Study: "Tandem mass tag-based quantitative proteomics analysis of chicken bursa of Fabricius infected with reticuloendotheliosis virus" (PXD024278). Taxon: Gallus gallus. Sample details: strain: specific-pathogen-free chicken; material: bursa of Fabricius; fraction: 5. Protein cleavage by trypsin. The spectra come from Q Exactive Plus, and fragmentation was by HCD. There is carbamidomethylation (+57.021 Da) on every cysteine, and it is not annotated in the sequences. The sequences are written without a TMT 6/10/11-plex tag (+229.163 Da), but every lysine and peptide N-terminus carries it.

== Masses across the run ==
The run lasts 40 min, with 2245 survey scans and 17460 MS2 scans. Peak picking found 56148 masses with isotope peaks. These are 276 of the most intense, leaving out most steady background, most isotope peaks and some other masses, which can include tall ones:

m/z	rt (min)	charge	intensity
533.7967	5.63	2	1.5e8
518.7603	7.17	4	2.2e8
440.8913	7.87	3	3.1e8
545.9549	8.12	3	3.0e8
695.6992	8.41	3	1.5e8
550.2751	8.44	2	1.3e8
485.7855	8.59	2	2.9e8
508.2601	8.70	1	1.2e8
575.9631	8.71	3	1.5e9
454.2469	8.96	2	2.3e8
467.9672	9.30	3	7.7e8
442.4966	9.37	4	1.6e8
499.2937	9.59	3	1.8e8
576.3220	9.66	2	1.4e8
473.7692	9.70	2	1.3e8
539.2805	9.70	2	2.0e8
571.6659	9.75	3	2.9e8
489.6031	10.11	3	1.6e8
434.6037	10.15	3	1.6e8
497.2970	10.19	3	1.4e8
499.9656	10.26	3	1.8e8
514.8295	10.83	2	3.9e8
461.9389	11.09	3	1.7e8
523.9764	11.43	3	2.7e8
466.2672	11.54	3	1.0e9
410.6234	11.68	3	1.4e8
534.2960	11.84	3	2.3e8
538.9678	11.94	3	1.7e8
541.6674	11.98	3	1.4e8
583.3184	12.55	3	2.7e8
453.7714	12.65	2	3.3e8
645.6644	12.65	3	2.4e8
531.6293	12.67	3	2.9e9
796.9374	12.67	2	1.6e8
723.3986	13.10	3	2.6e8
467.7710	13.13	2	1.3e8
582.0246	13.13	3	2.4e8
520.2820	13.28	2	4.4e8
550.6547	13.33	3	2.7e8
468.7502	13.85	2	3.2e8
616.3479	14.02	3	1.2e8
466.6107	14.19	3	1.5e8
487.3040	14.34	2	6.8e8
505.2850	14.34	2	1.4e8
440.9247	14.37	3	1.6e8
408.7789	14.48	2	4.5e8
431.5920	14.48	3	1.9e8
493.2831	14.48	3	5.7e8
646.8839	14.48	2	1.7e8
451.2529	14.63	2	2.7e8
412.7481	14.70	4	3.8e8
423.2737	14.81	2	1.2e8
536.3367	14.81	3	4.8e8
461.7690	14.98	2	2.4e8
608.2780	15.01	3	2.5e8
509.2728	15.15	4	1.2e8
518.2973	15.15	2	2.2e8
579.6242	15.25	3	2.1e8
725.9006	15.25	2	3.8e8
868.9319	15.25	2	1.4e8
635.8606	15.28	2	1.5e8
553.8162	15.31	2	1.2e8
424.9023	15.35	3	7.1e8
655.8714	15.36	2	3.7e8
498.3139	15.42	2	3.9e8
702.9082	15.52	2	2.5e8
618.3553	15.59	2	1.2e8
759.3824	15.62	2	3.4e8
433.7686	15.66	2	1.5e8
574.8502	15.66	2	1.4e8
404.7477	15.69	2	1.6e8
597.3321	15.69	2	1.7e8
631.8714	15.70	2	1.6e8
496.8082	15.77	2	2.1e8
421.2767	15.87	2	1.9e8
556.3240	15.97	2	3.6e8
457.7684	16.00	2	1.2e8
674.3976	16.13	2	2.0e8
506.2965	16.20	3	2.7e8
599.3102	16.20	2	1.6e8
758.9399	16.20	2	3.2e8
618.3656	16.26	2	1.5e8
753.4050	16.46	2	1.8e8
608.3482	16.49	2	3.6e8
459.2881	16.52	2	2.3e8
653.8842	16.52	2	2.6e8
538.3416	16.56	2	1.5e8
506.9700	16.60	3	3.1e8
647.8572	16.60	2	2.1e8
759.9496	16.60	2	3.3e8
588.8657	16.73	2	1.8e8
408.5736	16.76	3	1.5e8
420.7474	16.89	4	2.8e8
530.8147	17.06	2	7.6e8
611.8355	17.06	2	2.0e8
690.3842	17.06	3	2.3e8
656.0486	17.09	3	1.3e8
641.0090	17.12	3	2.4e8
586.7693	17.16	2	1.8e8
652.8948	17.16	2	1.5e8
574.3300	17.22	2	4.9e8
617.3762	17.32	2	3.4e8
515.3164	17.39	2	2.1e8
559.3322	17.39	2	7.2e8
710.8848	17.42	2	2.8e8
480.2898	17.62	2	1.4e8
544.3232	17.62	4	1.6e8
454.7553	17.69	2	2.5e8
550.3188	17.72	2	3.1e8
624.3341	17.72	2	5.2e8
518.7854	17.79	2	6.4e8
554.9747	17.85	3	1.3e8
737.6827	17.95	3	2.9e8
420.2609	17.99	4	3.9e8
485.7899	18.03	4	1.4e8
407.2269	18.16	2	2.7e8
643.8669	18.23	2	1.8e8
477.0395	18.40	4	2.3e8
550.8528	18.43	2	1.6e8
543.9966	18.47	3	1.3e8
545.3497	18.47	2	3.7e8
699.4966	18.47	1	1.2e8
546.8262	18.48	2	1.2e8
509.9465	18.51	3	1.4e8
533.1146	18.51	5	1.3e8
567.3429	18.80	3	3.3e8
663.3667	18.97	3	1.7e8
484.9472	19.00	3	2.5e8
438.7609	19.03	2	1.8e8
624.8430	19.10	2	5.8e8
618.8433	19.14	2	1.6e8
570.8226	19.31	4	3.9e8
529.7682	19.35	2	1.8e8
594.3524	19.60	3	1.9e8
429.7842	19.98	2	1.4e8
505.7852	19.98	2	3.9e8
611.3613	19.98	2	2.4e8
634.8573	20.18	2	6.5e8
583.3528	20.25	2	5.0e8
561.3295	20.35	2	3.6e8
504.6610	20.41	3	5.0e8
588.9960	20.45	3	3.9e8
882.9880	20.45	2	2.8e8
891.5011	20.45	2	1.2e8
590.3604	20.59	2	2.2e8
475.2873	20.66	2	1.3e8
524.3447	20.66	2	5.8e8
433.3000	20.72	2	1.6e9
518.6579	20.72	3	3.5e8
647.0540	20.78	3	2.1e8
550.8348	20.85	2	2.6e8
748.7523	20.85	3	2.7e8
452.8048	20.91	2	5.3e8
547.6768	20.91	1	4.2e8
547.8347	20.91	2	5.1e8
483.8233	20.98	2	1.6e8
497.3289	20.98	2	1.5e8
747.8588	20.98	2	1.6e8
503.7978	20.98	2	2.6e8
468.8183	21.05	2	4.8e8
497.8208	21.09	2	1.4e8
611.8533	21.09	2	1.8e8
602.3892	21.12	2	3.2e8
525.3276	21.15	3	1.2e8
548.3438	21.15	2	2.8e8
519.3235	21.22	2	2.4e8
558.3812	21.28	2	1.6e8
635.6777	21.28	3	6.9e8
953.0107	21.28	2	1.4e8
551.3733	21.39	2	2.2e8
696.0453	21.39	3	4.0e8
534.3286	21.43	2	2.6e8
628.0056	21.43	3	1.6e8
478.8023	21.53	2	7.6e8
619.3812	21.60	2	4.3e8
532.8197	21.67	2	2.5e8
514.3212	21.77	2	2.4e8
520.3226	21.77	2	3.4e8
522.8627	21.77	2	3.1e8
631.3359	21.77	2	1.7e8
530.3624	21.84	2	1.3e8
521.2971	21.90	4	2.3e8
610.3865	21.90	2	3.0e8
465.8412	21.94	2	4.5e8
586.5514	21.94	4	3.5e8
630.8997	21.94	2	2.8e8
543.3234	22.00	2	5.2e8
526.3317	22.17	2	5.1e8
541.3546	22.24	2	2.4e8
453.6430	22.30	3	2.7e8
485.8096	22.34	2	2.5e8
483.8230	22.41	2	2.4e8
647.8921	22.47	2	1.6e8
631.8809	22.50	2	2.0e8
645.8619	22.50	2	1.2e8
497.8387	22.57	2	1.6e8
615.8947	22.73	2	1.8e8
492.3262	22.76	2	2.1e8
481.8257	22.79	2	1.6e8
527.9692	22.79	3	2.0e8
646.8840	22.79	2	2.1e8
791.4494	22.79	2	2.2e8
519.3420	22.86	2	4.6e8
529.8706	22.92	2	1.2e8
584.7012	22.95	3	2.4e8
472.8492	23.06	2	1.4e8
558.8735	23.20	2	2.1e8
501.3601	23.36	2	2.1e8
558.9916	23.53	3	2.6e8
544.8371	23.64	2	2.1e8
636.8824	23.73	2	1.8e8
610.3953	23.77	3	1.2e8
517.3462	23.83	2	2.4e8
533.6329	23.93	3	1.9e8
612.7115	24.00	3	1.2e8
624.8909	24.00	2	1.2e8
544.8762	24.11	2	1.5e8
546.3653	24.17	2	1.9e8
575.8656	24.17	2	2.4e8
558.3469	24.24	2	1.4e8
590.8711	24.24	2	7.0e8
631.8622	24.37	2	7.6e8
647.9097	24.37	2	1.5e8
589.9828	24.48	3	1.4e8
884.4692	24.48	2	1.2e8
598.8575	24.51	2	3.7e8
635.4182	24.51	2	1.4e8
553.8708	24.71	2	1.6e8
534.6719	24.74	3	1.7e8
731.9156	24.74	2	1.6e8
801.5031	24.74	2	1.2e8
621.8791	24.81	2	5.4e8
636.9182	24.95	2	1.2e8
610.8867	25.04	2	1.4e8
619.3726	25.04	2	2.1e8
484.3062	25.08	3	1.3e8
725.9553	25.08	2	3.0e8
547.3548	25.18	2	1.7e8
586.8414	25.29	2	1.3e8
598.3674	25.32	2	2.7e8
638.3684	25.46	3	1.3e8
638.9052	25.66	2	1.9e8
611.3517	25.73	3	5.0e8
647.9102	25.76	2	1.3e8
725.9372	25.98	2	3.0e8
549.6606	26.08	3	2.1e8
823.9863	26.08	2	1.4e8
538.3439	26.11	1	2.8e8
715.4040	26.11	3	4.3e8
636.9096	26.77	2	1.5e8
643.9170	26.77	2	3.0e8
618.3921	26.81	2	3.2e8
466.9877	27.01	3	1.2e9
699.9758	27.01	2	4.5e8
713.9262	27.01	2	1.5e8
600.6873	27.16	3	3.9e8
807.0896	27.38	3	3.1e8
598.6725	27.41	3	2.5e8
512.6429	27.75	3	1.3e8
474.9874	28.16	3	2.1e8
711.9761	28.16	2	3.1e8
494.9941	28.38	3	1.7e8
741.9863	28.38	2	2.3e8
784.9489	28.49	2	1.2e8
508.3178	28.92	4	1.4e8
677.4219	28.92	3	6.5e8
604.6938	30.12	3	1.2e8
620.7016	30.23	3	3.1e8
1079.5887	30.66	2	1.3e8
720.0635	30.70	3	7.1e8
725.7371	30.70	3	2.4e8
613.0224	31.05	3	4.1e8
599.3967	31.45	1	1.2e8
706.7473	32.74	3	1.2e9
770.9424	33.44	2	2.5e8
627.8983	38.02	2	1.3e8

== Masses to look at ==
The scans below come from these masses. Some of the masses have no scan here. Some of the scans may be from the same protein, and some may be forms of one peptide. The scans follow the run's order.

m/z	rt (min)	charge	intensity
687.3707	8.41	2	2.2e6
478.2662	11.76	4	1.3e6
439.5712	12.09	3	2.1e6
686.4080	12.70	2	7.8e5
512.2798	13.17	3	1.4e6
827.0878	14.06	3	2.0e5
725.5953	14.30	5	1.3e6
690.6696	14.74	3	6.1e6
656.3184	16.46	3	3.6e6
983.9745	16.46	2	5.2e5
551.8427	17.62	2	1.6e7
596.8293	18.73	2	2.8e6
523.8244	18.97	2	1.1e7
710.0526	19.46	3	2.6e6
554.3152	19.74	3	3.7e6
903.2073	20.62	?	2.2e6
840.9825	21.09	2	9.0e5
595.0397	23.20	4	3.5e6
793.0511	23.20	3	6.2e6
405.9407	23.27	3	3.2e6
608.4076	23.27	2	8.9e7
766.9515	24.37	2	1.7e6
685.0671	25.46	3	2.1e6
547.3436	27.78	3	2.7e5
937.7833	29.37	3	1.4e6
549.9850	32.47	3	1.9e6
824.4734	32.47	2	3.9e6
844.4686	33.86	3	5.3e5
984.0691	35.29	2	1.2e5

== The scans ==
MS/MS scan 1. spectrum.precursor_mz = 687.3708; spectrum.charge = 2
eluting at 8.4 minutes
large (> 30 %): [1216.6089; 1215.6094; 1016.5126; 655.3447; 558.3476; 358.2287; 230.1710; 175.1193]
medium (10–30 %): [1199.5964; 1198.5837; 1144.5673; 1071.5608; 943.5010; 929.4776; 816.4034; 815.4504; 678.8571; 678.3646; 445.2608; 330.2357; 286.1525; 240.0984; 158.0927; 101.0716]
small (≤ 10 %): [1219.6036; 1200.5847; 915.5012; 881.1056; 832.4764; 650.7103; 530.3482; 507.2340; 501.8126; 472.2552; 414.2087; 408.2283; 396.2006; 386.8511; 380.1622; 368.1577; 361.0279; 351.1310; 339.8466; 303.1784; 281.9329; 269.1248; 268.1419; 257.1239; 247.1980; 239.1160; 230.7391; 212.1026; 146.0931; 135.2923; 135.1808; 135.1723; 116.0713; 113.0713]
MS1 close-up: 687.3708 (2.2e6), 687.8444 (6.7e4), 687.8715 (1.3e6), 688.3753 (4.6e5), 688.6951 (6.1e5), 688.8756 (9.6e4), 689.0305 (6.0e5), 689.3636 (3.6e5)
Peak annotations:
y1 +R 175.1193
y2 +Q 303.1784
y6 816.4034
y7 +L 929.4776
y8 +S 1016.5126
b1 +Q 358.2287
b2 +S 445.2608
b3 +L 558.3476
b5 +EQ 815.4504
b6 +Q 943.5010
b7 +Q 1071.5608
y1-17 158.0927
y2-17 286.1525
y3-17 414.2087
a1 330.2357
a3 530.3482
prec-18(2+) 678.3646
prec-17(2+) 678.8571
internal QQ 257.1239
imm(Q) 101.0716
cleaved tag 230.1710
Leading candidate: QSLEQQQQR 0.99
Protein: Zinc finger protein 609 (ZNF609, A0A8V0ZWE7)

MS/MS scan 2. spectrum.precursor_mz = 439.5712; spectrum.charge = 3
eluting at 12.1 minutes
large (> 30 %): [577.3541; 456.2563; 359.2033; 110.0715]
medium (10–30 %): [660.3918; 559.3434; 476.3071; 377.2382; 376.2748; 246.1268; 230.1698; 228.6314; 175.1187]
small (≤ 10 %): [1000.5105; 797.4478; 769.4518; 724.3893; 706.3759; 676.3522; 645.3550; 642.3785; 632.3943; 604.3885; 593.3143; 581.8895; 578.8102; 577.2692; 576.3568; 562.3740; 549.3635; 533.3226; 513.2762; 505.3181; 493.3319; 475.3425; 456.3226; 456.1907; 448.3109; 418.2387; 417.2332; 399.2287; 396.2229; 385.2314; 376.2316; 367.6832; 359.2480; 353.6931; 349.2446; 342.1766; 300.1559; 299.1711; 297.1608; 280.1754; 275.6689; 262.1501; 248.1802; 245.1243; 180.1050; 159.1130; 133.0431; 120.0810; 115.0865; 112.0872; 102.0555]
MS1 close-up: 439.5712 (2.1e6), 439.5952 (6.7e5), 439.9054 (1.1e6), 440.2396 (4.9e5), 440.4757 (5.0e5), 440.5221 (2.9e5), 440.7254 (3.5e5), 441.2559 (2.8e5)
Peak annotations: nothing assigned
Leading candidate: none found

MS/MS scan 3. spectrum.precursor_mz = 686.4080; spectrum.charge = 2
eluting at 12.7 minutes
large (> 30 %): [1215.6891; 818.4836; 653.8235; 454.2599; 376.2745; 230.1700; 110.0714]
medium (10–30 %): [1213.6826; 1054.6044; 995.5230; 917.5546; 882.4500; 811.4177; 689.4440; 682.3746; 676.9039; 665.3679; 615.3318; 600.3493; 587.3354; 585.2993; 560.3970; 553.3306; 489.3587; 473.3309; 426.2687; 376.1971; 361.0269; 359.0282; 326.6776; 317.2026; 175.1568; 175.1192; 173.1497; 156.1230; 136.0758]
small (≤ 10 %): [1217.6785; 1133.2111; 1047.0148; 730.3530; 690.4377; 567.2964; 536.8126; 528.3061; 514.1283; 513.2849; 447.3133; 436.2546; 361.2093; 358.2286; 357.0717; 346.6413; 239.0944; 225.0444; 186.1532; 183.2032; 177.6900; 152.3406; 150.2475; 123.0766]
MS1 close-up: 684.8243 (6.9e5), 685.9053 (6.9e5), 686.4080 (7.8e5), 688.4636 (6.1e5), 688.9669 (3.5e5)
Peak annotations:
y1 +K 376.2745
y2 +L 489.3587
y3 +A 560.3970
y4 +E 689.4440
y5 +E 818.4836
y6 +V 917.5546
y7 +H 1054.6044
b1 +S 317.2026
b2 +H 454.2599
b3 +V 553.3306
b4 +E 682.3746
b5 +E 811.4177
b6 +A 882.4500
b7 +L 995.5230
b2-18 436.2546
a2 426.2687
prec-18(2+) 676.9039
imm(H) 110.0714
cleaved tag 230.1700
Leading candidate: SHVEEALK isolated at M+1 0.99
Protein: Apolipoprotein B (APOB, A0A8V0XV56)

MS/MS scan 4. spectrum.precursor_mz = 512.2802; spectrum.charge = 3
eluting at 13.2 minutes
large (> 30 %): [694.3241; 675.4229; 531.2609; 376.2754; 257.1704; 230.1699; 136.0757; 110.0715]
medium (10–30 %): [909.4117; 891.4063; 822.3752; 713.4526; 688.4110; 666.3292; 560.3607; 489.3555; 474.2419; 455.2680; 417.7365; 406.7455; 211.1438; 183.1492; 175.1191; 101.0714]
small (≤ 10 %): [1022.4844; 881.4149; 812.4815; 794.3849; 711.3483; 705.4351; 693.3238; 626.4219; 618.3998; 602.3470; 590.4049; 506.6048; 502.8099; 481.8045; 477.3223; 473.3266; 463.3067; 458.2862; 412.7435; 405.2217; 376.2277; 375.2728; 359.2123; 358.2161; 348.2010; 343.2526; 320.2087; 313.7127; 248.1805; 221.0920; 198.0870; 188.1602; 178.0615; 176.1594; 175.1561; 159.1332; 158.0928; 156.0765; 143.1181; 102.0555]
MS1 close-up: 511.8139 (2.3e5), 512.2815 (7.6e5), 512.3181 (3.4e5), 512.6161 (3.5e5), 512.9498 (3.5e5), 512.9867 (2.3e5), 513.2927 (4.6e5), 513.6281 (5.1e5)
Peak annotations:
y1 +K 376.2754
y2(2+) +H 257.1704
y3 +L 626.4219
y3(2+) 313.7127
y4 +S 713.4526
b1 +E 359.2123
b2 +N[+0.9840] 474.2419
b3 +G 531.2609
b4 +Y 694.3241
b5 +Q 822.3752
b6 +S 909.4117
b7 +L 1022.4844
y5-17(2+) 412.7435
b6-18 891.4063
a4 666.3292
a5 794.3849
a6 881.4149
prec-17(3+) 506.6048
internal GY 221.0920
imm(Q) 101.0714
imm(E) 102.0555
imm(H) 110.0715
imm(Y) 136.0757
cleaved tag 230.1699
Leading candidate: EN[+0.9840]GYQSLHK 0.99
Protein: Chromodomain helicase DNA binding protein 2 (CHD2, A0A8V0Z847)

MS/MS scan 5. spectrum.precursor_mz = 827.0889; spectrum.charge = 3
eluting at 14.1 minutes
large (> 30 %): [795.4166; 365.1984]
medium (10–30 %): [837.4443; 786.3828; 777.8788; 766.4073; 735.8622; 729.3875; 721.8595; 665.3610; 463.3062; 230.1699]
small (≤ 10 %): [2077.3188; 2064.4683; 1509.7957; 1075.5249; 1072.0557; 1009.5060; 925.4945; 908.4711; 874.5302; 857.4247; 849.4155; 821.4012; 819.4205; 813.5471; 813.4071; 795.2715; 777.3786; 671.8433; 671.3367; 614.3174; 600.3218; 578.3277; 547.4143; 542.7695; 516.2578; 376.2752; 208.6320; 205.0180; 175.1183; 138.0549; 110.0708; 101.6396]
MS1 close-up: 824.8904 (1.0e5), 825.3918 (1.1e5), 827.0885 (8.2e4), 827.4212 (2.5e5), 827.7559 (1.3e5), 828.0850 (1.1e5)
Peak annotations:
y1 +K 376.2752
y2 +S 463.3062
y3 +D 578.3277
y4 +S 665.3610
y5 +T 766.4073
y6 +A 837.4443
y7 +A 908.4711
b4 729.3875
b4(2+) 365.1984
b7(2+) +SNT 516.2578
b9(2+) +PV 614.3174
b10(2+) +N 671.3367
b11(2+) +E 735.8622
b12(2+) +T 786.3828
b14(2+) +AA 857.4247
b12-18(2+) 777.3786
b12-17(2+) 777.8788
prec-17(3+) 821.4012
cleaved tag 230.1699
b10(2+)+i 671.8433
Leading candidate: MRPN[+0.9840]SNTPVNETAATSDSK 0.95
Protein: Zinc finger protein 609 (ZNF609, A0A8V0ZWE7)

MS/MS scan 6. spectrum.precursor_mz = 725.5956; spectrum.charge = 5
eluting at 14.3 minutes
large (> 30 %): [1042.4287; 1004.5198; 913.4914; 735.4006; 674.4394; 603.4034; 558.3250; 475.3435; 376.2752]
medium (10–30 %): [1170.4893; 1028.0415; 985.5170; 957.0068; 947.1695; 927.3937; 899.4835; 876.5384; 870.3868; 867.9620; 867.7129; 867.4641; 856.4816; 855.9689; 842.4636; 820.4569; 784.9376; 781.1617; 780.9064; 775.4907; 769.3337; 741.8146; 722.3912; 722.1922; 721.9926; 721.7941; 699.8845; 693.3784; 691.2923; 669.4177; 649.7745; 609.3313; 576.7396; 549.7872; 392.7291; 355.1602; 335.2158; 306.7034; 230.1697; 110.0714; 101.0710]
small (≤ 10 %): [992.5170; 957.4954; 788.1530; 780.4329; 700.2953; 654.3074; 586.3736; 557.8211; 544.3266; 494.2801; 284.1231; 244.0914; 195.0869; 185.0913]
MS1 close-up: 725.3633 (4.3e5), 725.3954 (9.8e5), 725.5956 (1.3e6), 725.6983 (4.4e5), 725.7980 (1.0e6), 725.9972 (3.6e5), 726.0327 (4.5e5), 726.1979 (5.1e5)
Peak annotations:
y1 +K 376.2752
y2 +V 475.3435
y3(2+) +H 306.7034
y4 +G 669.4177
y4(2+) 335.2158
y5(2+) +N[+0.9840] 392.7291
y6 +E 913.4914
y8(2+) +GQ 549.7872
b7(2+) 558.3250
b10(2+) +PGE 699.8845
b11(2+) +A 735.4006
b12(2+) +V 784.9376
b13(2+) +A 820.4569
b14(2+) +A 855.9689
b15(2+) +S 899.4835
b18(3+) +PSK 780.4329
prec-17(5+) 721.7941
internal SP 185.0913
internal GH 195.0869
internal PGE 284.1231
internal PGEA 355.1602
imm(Q) 101.0710
imm(H) 110.0714
cleaved tag 230.1697
prec-17(5+)+i 721.9926
prec-17(5+)+2i 722.1922
prec-17(5+)+3i 722.3912
Leading candidate: GEAAAEKPGEAVAASPSKANGQEN[+0.9840]GHVK isolated at M+2 0.90
Protein: Myristoylated alanine-rich C-kinase substrate (MARCKS, P16527)

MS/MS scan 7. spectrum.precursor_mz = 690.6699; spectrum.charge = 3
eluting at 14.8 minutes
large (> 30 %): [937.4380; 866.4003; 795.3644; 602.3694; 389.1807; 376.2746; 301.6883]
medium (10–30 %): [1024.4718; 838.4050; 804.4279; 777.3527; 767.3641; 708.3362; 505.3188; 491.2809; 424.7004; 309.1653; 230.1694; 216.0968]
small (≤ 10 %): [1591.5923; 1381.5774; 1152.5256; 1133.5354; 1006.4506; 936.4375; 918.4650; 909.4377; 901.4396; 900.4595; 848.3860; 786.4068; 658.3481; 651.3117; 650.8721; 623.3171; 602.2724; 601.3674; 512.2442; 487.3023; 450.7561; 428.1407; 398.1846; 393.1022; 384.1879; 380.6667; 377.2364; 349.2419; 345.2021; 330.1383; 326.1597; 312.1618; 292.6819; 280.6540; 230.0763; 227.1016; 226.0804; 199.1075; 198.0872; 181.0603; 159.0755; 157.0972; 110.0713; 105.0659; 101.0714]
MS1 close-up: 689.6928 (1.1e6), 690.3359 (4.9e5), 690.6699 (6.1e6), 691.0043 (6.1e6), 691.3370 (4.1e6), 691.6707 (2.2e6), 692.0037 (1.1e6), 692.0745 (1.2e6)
Peak annotations:
y1 +K 376.2746
y2 +E 505.3188
y3 +P 602.3694
y3(2+) 301.6883
y4(2+) +S 345.2021
y5 +D 804.4279
y6 +N 918.4650
b1 +F 377.2364
b2 +N 491.2809
b3 +C 651.3117
b4 +G 708.3362
b5 +S 795.3644
b6 +A 866.4003
b7 +A 937.4380
b8 +S 1024.4718
b9 +Q 1152.5256
y2-18 487.3023
y3-18(2+) 292.6819
y6-18 900.4595
y6-17 901.4396
b5-18 777.3527
b6-18 848.3860
b8-18 1006.4506
a1 349.2419
a3 623.3171
a5 767.3641
a6 838.4050
a7 909.4377
internal SA 159.0755
internal SQ-18 198.0872
internal PE-28 199.1075
internal SQ 216.0968
internal PE 227.1016
internal ND 230.0763
internal SQN 330.1383
imm(Q) 101.0714
cleaved tag 230.1694
Leading candidate: FNCGSAASQNDSPEK 0.99
Protein: CD2 associated protein (CD2AP, A0A8V0XTU4)

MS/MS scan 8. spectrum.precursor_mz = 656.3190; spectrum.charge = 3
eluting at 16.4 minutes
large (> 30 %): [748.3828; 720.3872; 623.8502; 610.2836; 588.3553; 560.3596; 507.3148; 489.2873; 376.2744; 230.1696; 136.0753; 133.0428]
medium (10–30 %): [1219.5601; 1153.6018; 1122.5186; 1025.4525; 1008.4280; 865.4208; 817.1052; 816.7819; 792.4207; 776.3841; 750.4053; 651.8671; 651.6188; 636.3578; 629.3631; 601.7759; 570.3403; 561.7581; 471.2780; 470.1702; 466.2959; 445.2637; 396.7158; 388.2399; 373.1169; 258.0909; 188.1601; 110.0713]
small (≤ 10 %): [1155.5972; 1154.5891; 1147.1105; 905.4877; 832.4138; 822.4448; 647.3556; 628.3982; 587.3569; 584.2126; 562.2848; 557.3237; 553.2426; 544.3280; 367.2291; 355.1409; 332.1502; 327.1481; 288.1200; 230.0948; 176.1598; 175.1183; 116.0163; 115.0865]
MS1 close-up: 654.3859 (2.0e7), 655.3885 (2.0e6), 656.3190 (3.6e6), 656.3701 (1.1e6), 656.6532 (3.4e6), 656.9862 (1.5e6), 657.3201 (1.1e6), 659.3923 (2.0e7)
Peak annotations:
y1 +K 376.2744
y2 +M 507.3148
y3 +E 636.3578
y4 +N 750.4053
y5 +D 865.4208
y6 +C 1025.4525
y7 +P 1122.5186
y7(2+) 561.7581
y8 +P 1219.5601
y8(2+) 610.2836
b2 +GT 388.2399
b3 +T 489.2873
b4 +V 588.3553
b5 +C 748.3828
y6-17 1008.4280
y7-17(2+) 553.2426
y8-17(2+) 601.7759
b3-18 471.2780
b4-18 570.3403
a4 560.3596
a5 720.3872
internal CP-28 230.0948
internal CP 258.0909
internal CPP 355.1409
internal PCD 373.1169
internal PPCD 470.1702
internal PPCDN 584.2126
imm(C(cam)) 133.0428
cleaved tag 230.1696
Leading candidate: GTTVCPPCDNEMK 0.99
Protein: Secreted frizzled-related protein 1 (SFRP1, Q9DEQ4)

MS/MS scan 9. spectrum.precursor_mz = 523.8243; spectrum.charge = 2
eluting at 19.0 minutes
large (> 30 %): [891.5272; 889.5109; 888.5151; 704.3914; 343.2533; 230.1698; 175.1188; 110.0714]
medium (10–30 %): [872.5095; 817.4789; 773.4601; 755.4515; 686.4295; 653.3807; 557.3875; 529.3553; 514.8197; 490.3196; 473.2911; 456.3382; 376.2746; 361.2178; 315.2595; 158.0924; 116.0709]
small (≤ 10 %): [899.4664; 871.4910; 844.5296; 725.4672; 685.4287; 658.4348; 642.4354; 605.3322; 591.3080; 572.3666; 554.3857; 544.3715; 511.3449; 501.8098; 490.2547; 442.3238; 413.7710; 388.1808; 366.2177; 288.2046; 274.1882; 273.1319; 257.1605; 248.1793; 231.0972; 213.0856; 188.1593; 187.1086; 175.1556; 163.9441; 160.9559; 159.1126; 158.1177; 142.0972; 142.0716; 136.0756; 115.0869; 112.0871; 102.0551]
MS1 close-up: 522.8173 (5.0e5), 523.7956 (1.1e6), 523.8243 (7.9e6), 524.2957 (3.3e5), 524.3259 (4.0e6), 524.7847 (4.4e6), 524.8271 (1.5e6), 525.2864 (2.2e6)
Peak annotations:
y1 +R 175.1188
y2 +V 274.1882
y3 +S 361.2178
y4 +E 490.2547
y5 +T 591.3080
y6 +L 704.3914
b1 +L 343.2533
b2 +L 456.3382
b3 +T 557.3875
b4 +E 686.4295
b5 +S 773.4601
y1-17 158.0924
y2-17 257.1605
b5-18 755.4515
a1 315.2595
a4 658.4348
prec-18(2+) 514.8197
imm(E) 102.0551
imm(R-17) 112.0871
cleaved tag 230.1698
Leading candidate: LLTESVR 0.99
Protein: Tubulin-specific chaperone C (TBCC, A0A8V0Z6M9)

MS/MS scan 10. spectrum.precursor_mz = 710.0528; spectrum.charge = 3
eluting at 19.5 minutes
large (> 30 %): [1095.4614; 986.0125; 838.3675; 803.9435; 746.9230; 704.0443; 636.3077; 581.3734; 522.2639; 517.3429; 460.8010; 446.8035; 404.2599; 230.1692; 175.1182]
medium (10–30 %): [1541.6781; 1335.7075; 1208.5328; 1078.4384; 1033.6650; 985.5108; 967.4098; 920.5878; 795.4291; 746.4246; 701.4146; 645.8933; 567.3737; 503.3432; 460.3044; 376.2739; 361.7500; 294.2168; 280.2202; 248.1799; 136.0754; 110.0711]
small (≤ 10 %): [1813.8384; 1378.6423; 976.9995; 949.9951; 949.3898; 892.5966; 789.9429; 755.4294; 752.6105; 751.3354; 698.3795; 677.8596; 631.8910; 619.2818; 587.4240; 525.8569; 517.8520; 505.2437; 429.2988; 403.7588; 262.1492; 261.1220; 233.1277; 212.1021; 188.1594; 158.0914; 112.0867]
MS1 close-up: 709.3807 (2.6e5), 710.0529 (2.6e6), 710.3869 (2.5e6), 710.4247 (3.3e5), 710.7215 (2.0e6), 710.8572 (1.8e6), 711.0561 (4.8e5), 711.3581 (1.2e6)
Peak annotations:
y1 +R 175.1182
y2 +S 262.1492
y4 +PY 522.2639
y5 +N 636.3077
y6 +D 751.3354
y7 +S 838.3675
y8 +E 967.4098
y9 +Q 1095.4614
y12 +GLL 1378.6423
b1 +K 587.4240
b1(2+) 294.2168
b3(2+) +YG 404.2599
b4 +L 920.5878
b4(2+) 460.8010
b5(2+) +L 517.3429
b6(2+) +Q 581.3734
b7(2+) +E 645.8933
b9(2+) +SD 746.9230
b10(2+) +N 803.9435
y1-17 158.0914
y4-17 505.2437
y5-17 619.2818
y8-18 949.3898
y9-17 1078.4384
b10-17(2+) 795.4291
a4 892.5966
prec-18(3+) 704.0443
internal NP 212.1021
internal PY-28 233.1277
internal PY 261.1220
imm(R-17) 112.0867
imm(Y) 136.0754
cleaved tag 230.1692
Leading candidate: KYGLLQESDNPYSR 0.99
Protein: PTTG1IP family member 2 (PTTG1IP2, A0A8V0XFW9)

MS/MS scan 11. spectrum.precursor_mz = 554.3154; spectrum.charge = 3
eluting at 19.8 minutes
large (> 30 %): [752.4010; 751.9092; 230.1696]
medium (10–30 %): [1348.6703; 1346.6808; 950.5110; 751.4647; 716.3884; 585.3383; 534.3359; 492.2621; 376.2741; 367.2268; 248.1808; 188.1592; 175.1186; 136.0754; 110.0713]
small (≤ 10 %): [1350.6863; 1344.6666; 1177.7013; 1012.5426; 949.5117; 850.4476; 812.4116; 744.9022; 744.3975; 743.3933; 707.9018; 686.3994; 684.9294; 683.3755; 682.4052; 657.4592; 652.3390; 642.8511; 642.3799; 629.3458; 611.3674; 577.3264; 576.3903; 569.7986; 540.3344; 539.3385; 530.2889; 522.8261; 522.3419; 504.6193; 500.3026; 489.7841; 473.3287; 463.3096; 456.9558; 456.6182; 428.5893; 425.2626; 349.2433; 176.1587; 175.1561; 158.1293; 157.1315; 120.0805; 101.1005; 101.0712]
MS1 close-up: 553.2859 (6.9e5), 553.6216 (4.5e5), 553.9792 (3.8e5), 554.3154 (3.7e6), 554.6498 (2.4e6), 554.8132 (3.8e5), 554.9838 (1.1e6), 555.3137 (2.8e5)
Peak annotations:
y1 +K 376.2741
y3 +CF 683.3755
y4 +E 812.4116
y5(2+) +K 585.3383
y6(2+) +D 642.8511
b2 +FD 492.2621
b3(2+) +K 425.2626
b4(2+) +E 489.7841
b5(2+) +C 569.7986
a1 349.2433
imm(F) 120.0805
cleaved tag 230.1696
Leading candidate: FDKECFK 0.99
Protein: Focal adhesion kinase 1 (PTK2, Q00944)

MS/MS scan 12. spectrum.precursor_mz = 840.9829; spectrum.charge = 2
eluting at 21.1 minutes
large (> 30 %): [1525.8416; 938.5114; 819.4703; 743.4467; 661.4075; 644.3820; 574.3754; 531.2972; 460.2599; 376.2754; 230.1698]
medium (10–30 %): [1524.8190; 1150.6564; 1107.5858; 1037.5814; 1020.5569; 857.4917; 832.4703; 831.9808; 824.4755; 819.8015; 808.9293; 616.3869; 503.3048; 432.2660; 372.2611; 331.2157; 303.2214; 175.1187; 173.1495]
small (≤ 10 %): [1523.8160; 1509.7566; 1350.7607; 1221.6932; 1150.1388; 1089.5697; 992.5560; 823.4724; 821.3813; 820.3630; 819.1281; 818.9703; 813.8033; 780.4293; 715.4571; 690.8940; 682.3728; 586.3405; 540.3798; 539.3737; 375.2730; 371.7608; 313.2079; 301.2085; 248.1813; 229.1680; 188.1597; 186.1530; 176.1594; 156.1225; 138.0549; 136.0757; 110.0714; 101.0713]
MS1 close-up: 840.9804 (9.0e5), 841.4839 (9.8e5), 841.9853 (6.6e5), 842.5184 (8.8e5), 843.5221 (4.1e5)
Peak annotations:
y1 +K 376.2754
y3 +PT 574.3754
y4 +S 661.4075
y5 +Y 824.4755
y6 +N 938.5114
y7 +V 1037.5814
y8 +L 1150.6564
y9 +A 1221.6932
y10 +E 1350.7607
b1 +T 331.2157
b2 +E 460.2599
b3 +A 531.2972
b4 +L 644.3820
b5 +V 743.4467
b6 +N 857.4917
b7 +Y 1020.5569
b8 +S 1107.5858
b8-18 1089.5697
a1 303.2214
a2 432.2660
a3 503.3048
a4 616.3869
a5 715.4571
a7 992.5560
prec-18(2+) 831.9808
prec-17(2+) 832.4703
imm(Y) 136.0757
cleaved tag 230.1698
Leading candidate: TEALVNYSPTK 0.99
Protein: Apolipoprotein B (APOB, A0A8V0XV56)

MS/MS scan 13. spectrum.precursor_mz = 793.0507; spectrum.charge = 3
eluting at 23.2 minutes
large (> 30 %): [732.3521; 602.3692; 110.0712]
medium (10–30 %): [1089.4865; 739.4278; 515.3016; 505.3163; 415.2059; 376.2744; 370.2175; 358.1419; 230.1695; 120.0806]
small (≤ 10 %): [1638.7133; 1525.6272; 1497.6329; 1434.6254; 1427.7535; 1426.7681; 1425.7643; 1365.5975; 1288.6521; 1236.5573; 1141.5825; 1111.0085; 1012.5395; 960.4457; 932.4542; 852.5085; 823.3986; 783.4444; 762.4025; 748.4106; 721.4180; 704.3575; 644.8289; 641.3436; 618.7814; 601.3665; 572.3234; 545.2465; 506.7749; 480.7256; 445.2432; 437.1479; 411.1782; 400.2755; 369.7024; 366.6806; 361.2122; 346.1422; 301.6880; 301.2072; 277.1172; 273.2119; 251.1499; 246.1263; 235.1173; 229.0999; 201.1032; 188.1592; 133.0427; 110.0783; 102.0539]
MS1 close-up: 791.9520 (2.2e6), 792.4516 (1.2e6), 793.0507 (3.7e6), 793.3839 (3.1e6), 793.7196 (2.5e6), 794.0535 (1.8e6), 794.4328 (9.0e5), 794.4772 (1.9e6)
Peak annotations:
y1 +K 376.2744
y2 +E 505.3163
y3 +P 602.3692
y3(2+) 301.6880
y4 +H 739.4278
y4(2+) 370.2175
y5 +I 852.5085
y6 +C 1012.5395
y6(2+) 506.7749
y7 +E 1141.5825
y8 +F 1288.6521
y8(2+) 644.8289
y11(2+) +PME 823.3986
b1 +A 301.2072
b2 +V 400.2755
b3 +D 515.3016
b4 +G 572.3234
b5 +C 732.3521
b7 +PM 960.4457
b8 +E 1089.4865
b9 +F 1236.5573
b10 +E 1365.5975
b11 +C 1525.6272
b12 +I 1638.7133
y4-18 721.4180
y4-18(2+) 361.2122
a1 273.2119
a5 704.3575
a7 932.4542
a11 1497.6329
internal PM-28 201.1032
internal PM 229.0999
internal HP 235.1173
internal IH 251.1499
internal EF 277.1172
internal PME 358.1419
internal CIH 411.1782
internal FEC 437.1479
imm(E) 102.0539
imm(H) 110.0712
imm(F) 120.0806
imm(C(cam)) 133.0427
cleaved tag 230.1695
Leading candidate: AVDGCPMEFECIHPEK 0.99
Protein: Copine-3 (CPNE1, A0A8V0ZZN9)

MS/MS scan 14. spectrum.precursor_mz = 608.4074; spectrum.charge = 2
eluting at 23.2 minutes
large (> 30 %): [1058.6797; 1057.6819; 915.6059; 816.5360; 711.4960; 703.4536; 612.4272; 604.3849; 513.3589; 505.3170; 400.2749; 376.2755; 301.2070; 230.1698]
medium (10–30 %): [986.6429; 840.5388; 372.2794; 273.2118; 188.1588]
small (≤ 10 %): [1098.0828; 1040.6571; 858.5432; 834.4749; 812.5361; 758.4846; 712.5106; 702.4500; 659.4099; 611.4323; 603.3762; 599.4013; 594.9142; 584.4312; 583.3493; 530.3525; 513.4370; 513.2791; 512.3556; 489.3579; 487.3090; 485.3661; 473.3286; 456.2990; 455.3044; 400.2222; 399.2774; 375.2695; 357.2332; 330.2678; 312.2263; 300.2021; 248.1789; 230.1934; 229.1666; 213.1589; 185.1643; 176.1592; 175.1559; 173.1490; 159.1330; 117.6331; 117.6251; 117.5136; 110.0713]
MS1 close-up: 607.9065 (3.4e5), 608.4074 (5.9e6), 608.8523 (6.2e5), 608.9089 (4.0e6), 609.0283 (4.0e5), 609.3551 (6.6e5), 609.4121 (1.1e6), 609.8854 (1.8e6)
Peak annotations:
y1 +K 376.2755
y2 +E 505.3170
y3 +V 604.3849
y4 +V 703.4536
y5 +L 816.5360
y6 +V 915.6059
b1 +A 301.2070
b2 +V 400.2749
b3 +L 513.3589
b4 +V 612.4272
b5 +V 711.4960
b6 +E 840.5388
y2-18 487.3090
a1 273.2118
a2 372.2794
a3 485.3661
a4 584.4312
prec-18(2+) 599.4013
internal VL-28 185.1643
internal VL 213.1589
internal VLV 312.2263
cleaved tag 230.1698
Leading candidate: AVLVVEK 0.99
Protein: Ganglioside GM2 activator (GM2A, A0A8V0Z086)

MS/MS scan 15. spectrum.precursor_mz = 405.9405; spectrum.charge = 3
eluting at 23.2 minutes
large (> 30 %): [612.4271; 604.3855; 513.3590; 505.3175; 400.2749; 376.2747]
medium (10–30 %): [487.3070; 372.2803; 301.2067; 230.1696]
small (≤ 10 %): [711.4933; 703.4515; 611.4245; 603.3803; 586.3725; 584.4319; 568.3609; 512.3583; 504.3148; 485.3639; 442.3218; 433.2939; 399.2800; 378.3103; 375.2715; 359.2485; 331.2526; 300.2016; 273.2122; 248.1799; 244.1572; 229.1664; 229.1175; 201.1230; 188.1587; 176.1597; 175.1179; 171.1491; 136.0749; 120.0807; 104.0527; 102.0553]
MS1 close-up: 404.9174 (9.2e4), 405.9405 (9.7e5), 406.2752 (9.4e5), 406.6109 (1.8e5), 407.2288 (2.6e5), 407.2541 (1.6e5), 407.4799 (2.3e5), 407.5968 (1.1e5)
Same neutral mass as scan 14, in a different charge state and at about the same time. Shared peaks include scan 14's b2, b3, b4, b5, y1, y2, y3 and y4.
Peak annotations:
y1 +K 376.2747
y2 +E 505.3175
y3 +V 604.3855
y4 +V 703.4515
b1 +A 301.2067
b2 +V 400.2749
b3 +L 513.3590
b4 +V 612.4271
b5 +V 711.4933
y1-17 359.2485
y2-18 487.3070
y2-18(2+) 244.1572
y3-18 586.3725
a1 273.2122
a2 372.2803
a3 485.3639
a4 584.4319
internal VE-28 201.1230
internal VE 229.1175
imm(E) 102.0553
cleaved tag 230.1696
Leading candidate: AVLVVEK 0.99
Protein: Ganglioside GM2 activator (GM2A, A0A8V0Z086)

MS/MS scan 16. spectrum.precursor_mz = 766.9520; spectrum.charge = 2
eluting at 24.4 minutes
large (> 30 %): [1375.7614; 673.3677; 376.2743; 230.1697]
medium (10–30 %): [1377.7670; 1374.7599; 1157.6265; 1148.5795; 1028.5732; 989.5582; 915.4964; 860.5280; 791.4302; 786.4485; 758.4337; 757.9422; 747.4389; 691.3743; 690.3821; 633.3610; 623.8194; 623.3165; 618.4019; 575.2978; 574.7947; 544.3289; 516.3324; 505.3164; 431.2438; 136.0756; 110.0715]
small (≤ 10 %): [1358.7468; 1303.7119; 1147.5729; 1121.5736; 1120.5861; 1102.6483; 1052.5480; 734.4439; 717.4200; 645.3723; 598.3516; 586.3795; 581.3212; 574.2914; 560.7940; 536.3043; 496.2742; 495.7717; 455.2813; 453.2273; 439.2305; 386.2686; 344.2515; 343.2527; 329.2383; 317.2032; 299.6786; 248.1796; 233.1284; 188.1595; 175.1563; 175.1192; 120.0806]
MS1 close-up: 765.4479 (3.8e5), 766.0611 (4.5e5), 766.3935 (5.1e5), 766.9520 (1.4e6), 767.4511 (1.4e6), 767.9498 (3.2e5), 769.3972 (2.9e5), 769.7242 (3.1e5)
Peak annotations:
y1 +K 376.2743
y2 +E 505.3164
y3 +I 618.4019
y4 +E 747.4389
y5 +I 860.5280
y6 +E 989.5582
y7 +L 1102.6483
b1 +S 317.2032
b2 +N 431.2438
b3 +L 544.3289
b4 +E 673.3677
b5 +I 786.4485
b6 +E 915.4964
b7 +I 1028.5732
b8 +E 1157.6265
a3 516.3324
a4 645.3723
prec-18(2+) 757.9422
prec-17(2+) 758.4337
cleaved tag 230.1697
Leading candidate: SNLEIEIEK 0.99
Protein: CD2 associated protein (CD2AP, A0A8V0XTU4)

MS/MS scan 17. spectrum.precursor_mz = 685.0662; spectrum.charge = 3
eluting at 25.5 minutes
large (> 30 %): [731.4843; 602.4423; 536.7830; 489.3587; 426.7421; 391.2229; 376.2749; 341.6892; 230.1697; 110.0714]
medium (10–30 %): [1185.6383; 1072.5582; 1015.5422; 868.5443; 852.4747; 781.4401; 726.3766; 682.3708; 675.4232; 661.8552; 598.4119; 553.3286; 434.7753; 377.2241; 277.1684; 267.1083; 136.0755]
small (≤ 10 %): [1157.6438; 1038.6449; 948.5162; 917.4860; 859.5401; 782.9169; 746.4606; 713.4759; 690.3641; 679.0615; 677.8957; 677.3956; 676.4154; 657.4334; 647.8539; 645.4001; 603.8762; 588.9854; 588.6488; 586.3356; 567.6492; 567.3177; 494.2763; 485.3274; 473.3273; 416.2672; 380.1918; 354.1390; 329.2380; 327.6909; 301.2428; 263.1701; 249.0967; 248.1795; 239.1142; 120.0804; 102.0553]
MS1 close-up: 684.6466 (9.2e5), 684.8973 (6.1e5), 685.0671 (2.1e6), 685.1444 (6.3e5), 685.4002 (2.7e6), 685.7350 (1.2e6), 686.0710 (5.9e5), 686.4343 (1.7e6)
Peak annotations:
y1 +K 376.2749
y2 +L 489.3587
y3 +L 602.4423
y4 +E 731.4843
y5 +H 868.5443
y5(2+) 434.7753
y7 +GL 1038.6449
b1 +V 329.2380
b2 +S 416.2672
b3 +H 553.3286
b3(2+) 277.1684
b4 +E 682.3708
b4(2+) 341.6892
b5 +V 781.4401
b5(2+) 391.2229
b6 +A 852.4747
b6(2+) 426.7421
b7 +Y 1015.5422
b8 +G 1072.5582
b8(2+) 536.7830
b9 +L 1185.6383
b10(2+) +H 661.8552
b11(2+) +E 726.3766
b12(2+) +L 782.9169
y4-18 713.4759
y10-17(2+) 677.8957
a1 301.2428
a9 1157.6438
prec-18(3+) 679.0615
internal HE-28 239.1142
internal HE-18 249.0967
internal HE 267.1083
internal SHE 354.1390
internal LHE 380.1918
imm(E) 102.0553
imm(H) 110.0714
imm(Y) 136.0755
cleaved tag 230.1697
Leading candidate: VSHEVAYGLHELLK 0.99
Protein: Golgi-specific brefeldin A-resistance guanine nucleotide exchange factor 1 (GBF1, A0A8V0ZGA4)

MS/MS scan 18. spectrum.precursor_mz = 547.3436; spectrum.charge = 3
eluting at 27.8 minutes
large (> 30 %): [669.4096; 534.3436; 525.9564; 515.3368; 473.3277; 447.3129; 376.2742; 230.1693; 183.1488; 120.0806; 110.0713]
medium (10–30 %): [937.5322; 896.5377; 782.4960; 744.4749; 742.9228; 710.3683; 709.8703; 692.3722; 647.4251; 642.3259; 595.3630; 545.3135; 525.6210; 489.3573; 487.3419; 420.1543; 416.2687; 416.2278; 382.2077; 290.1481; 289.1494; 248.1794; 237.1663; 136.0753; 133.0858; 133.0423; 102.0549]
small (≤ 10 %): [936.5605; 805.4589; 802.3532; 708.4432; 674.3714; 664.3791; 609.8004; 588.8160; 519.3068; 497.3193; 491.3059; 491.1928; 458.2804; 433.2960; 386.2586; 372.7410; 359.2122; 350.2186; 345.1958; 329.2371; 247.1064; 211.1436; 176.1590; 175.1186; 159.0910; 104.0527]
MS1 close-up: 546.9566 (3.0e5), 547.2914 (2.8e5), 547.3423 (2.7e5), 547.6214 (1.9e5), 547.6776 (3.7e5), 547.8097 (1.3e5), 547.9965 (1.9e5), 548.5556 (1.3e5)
Peak annotations:
y1 +K 376.2742
y2 +A 447.3129
y3 +S 534.3436
y4 +I 647.4251
y5 +P 744.4749
y5(2+) 372.7410
b1 +V 329.2371
b2 +S 416.2687
b3 +V 515.3368
b5 +PG 669.4096
b6 +L 782.4960
b7 +N 896.5377
a3 487.3419
internal PGLN 382.2077
cleaved tag 230.1693
Leading candidate: VSVPGLNPISAK 0.99
Protein: Apolipoprotein B (APOB, A0A8V0XV56)

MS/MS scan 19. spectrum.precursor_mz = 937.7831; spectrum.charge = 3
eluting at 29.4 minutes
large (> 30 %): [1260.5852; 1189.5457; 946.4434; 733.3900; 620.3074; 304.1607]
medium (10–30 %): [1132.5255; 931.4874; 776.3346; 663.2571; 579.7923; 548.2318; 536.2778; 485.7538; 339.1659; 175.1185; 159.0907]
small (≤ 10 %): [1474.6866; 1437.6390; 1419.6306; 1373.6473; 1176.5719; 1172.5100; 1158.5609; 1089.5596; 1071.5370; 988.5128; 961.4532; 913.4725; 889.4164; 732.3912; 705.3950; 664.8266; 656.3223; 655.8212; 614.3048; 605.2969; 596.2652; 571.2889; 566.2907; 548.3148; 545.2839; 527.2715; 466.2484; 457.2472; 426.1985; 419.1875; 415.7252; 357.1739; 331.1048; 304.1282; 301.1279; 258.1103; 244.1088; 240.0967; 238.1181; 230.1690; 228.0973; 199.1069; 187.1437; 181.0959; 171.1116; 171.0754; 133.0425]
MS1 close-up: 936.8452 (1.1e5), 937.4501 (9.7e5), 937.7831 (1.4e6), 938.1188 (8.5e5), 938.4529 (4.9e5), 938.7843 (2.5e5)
Peak annotations:
y1 +R 175.1185
y2 +E 304.1607
y3 +D 419.1875
y4 +E 548.2318
y5 +D 663.2571
y6 +I 776.3346
y7 +L 889.4164
y8 +G 946.4434
y9 +W 1132.5255
y10 +G 1189.5457
y11 +A 1260.5852
b4 620.3074
b5 +L 733.3900
b7 +PT 931.4874
b8 +G 988.5128
b9 +T 1089.5596
y10-17 1172.5100
b7-18 913.4725
a5 705.3950
internal GL 171.1116
internal PT-18 181.0959
internal PT 199.1069
internal GW 244.1088
internal GWG 301.1279
internal PTGT 357.1739
imm(C(cam)) 133.0425
imm(W) 159.0907
cleaved tag 230.1690
Leading candidate: TSSDLPTGTSCTIAGWGLIDEDER isolated at M+1 0.99
Protein: Cathepsin G (CTSG, A0A8V1A7C1)

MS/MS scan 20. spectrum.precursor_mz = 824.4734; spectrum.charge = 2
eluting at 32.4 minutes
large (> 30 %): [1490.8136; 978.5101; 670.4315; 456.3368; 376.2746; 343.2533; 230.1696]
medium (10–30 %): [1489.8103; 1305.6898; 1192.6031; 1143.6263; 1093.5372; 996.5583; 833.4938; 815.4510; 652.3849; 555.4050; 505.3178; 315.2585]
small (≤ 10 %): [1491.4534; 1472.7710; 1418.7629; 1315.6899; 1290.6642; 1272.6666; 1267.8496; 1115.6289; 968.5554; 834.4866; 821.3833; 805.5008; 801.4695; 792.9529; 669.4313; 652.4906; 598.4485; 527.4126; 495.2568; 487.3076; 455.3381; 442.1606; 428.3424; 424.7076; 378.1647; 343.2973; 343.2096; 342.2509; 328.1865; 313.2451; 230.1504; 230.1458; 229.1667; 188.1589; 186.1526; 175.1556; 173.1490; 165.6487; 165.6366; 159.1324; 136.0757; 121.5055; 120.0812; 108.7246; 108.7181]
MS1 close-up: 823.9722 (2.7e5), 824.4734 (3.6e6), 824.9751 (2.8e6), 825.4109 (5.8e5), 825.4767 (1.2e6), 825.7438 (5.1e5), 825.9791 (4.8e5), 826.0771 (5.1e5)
Peak annotations:
y1 +K 376.2746
y2 +E 505.3178
y3 +F 652.3849
y4 +Y 815.4510
y5 +Y 978.5101
y6 +D 1093.5372
y7 +V 1192.6031
y8 +L 1305.6898
b1 +L 343.2533
b2 +L 456.3368
b3 +V 555.4050
b4 +D 670.4315
b5 +Y 833.4938
b6 +Y 996.5583
b7 +F 1143.6263
b8 +E 1272.6666
y2-18 487.3076
a1 315.2585
a2 428.3424
a3 527.4126
a5 805.5008
a7 1115.6289
internal LVD 328.1865
internal VDY 378.1647
internal DYY 442.1606
imm(F) 120.0812
imm(Y) 136.0757
cleaved tag 230.1696
Leading candidate: LLVDYYFEK 0.99
Protein: Copine-3 (CPNE1, A0A8V0ZZN9)

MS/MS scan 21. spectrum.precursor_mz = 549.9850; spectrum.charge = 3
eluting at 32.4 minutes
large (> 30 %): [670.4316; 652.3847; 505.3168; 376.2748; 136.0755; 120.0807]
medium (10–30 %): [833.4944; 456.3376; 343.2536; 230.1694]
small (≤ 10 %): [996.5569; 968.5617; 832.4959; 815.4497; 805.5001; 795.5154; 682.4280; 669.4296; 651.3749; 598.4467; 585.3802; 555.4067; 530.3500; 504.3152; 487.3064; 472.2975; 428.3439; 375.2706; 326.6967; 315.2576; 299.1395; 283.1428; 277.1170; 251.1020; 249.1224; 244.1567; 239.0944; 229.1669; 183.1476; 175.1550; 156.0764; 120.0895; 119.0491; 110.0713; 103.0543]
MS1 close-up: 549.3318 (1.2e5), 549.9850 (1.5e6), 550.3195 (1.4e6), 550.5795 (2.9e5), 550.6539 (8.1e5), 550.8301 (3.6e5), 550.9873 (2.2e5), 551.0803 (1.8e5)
Same neutral mass as scan 20, at another charge and at about the same time. Shared peaks include that scan's b3, b4, b5, b6, y1, y2, y3 and y4.
Peak annotations:
y1 +K 376.2748
y2 +E 505.3168
y3 +F 652.3847
y3(2+) 326.6967
y4 +Y 815.4497
b1 +L 343.2536
b2 +L 456.3376
b3 +V 555.4067
b4 +D 670.4316
b5 +Y 833.4944
b6 +Y 996.5569
y2-18 487.3064
y2-18(2+) 244.1567
a1 315.2576
a2 428.3439
a5 805.5001
a6 968.5617
internal FE-28 249.1224
internal FE 277.1170
imm(F) 120.0807
imm(Y) 136.0755
cleaved tag 230.1694
Leading candidate: LLVDYYFEK 0.99
Protein: Copine-3 (CPNE1, A0A8V0ZZN9)

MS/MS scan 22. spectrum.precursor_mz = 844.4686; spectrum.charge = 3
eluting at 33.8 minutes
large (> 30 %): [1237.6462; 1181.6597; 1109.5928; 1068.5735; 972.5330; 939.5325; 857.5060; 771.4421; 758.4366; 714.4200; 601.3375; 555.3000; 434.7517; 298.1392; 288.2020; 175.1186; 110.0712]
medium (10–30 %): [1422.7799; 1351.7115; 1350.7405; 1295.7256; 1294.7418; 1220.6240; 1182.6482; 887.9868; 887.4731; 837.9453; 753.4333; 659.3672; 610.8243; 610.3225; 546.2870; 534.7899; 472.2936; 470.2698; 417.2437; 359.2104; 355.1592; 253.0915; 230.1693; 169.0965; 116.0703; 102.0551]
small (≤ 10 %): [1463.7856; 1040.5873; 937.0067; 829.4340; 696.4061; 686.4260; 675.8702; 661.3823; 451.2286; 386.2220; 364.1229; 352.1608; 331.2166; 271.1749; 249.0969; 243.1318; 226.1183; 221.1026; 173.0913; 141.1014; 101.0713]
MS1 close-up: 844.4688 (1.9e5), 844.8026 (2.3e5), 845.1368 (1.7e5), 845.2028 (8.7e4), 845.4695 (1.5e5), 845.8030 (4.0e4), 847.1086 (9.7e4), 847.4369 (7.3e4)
Peak annotations:
y1 +R 175.1186
y2 +L 288.2020
y3 +E 417.2437
y4 +E 546.2870
y5 +L 659.3672
y6 +V 758.4366
y7 +V 857.5060
y8 +D 972.5330
y9 +H 1109.5928
y9(2+) 555.3000
y10 +Q 1237.6462
y11 +L 1350.7405
y11(2+) 675.8702
b1 +E 359.2104
b2 +L 472.2936
b3 +E 601.3375
b4 +L 714.4200
b5 +G 771.4421
b7 +PA 939.5325
b8 +E 1068.5735
b9 +L 1181.6597
b10 +L 1294.7418
b13(2+) +QHD 837.9453
b14(2+) +V 887.4731
b15(2+) +V 937.0067
y2-17 271.1749
y10-17 1220.6240
y10-18(2+) 610.3225
b4-18 696.4061
b5-18 753.4333
b13-17(2+) 829.4340
a1 331.2166
a4 686.4260
internal PA-28 141.1014
internal PA 169.0965
internal GPA 226.1183
internal LE 243.1318
internal HD 253.0915
internal PAE 298.1392
internal HDV 352.1608
internal GPAE 355.1592
internal HDVV 451.2286
imm(Q) 101.0713
imm(E) 102.0551
imm(H) 110.0712
cleaved tag 230.1693
y10-18(2+)+i 610.8243
Leading candidate: ELELGPAELLQHDVVLEELR 0.99
Protein: Tubulin-specific chaperone C (TBCC, A0A8V0Z6M9)

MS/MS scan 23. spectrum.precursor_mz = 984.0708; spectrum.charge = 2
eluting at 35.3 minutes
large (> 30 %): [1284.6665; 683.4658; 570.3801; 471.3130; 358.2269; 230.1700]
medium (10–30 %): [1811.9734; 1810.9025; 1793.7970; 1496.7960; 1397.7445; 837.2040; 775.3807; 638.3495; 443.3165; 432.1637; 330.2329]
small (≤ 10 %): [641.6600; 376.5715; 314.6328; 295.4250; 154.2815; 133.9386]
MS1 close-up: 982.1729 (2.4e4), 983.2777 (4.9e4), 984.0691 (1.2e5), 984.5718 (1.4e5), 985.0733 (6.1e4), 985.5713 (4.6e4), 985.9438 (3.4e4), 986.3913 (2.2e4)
Peak annotations:
y6 775.3807
y11 1284.6665
y12 +L 1397.7445
y13 +V 1496.7960
b1 +Q 358.2269
b2 +I 471.3130
b3 +V 570.3801
b4 +L 683.4658
y3-17 432.1637
a1 330.2329
a2 443.3165
internal PGILEQ 638.3495
cleaved tag 230.1700
Leading candidate: QIVLPGILEQVVNCR 0.90
Protein: Vacuolar protein sorting-associated protein 35 (VPS35, A0A8V0ZWE2)

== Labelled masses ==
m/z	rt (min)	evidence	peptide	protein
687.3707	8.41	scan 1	QSLEQQQQR	ZNF609
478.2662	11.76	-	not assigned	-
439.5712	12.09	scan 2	not assigned	-
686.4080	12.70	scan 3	SHVEEALK isolated at M+1	APOB
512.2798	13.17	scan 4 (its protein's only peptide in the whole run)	EN[+0.9840]GYQSLHK	CHD2 (rests on one peptide)
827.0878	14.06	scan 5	MRPN[+0.9840]SNTPVNETAATSDSK	ZNF609
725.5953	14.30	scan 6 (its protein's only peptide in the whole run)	GEAAAEKPGEAVAASPSKANGQEN[+0.9840]GHVK isolated at M+2	MARCKS (rests on one peptide)
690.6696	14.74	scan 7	FNCGSAASQNDSPEK	CD2AP
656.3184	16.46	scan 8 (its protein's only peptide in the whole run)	GTTVCPPCDNEMK	SFRP1 (rests on one peptide)
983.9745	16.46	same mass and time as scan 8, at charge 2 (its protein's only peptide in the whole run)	GTTVCPPCDNEMK	SFRP1 (rests on one peptide)
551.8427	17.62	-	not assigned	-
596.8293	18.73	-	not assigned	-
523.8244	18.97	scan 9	LLTESVR	TBCC
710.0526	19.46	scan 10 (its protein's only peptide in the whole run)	KYGLLQESDNPYSR	PTTG1IP2 (rests on one peptide)
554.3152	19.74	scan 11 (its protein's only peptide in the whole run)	FDKECFK	PTK2 (rests on one peptide)
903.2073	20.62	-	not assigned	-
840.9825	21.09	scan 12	TEALVNYSPTK	APOB
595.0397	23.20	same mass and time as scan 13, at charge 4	AVDGCPMEFECIHPEK	CPNE1
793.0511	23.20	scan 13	AVDGCPMEFECIHPEK	CPNE1
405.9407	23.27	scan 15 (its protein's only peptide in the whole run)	AVLVVEK	GM2A (rests on one peptide)
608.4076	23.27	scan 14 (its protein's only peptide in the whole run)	AVLVVEK	GM2A (rests on one peptide)
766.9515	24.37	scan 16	SNLEIEIEK	CD2AP
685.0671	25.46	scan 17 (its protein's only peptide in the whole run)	VSHEVAYGLHELLK	GBF1 (rests on one peptide)
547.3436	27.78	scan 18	VSVPGLNPISAK	APOB
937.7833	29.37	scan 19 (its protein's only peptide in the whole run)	TSSDLPTGTSCTIAGWGLIDEDER isolated at M+1	CTSG (rests on one peptide)
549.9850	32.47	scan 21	LLVDYYFEK	CPNE1
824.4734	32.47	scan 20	LLVDYYFEK	CPNE1
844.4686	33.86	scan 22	ELELGPAELLQHDVVLEELR	TBCC
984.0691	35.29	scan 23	QIVLPGILEQVVNCR	VPS35

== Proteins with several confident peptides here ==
- Scans 1 and 5: 2 peptides of Zinc finger protein 609 (ZNF609, A0A8V0ZWE7). These scans cover residues 376-394 and 1014-1022 of its 1416 residues.
- Scans 3, 12 and 18: 3 peptides of Apolipoprotein B (APOB, A0A8V0XV56). These scans cover residues 605-612, 635-646 and 1127-1137 of its 4631 residues.
- Scans 7 and 16: 2 peptides of CD2 associated protein (CD2AP, A0A8V0XTU4). These scans cover residues 585-599 and 698-706 of its 714 residues.
- Scans 9 and 22: 2 peptides of Tubulin-specific chaperone C (TBCC, A0A8V0Z6M9). These scans cover residues 98-104 and 189-208 of its 342 residues.
- Scans 13, 20 and 21: 2 peptides of Copine-3 (CPNE1, A0A8V0ZZN9). These scans cover residues 61-69 and 237-252 of its 521 residues.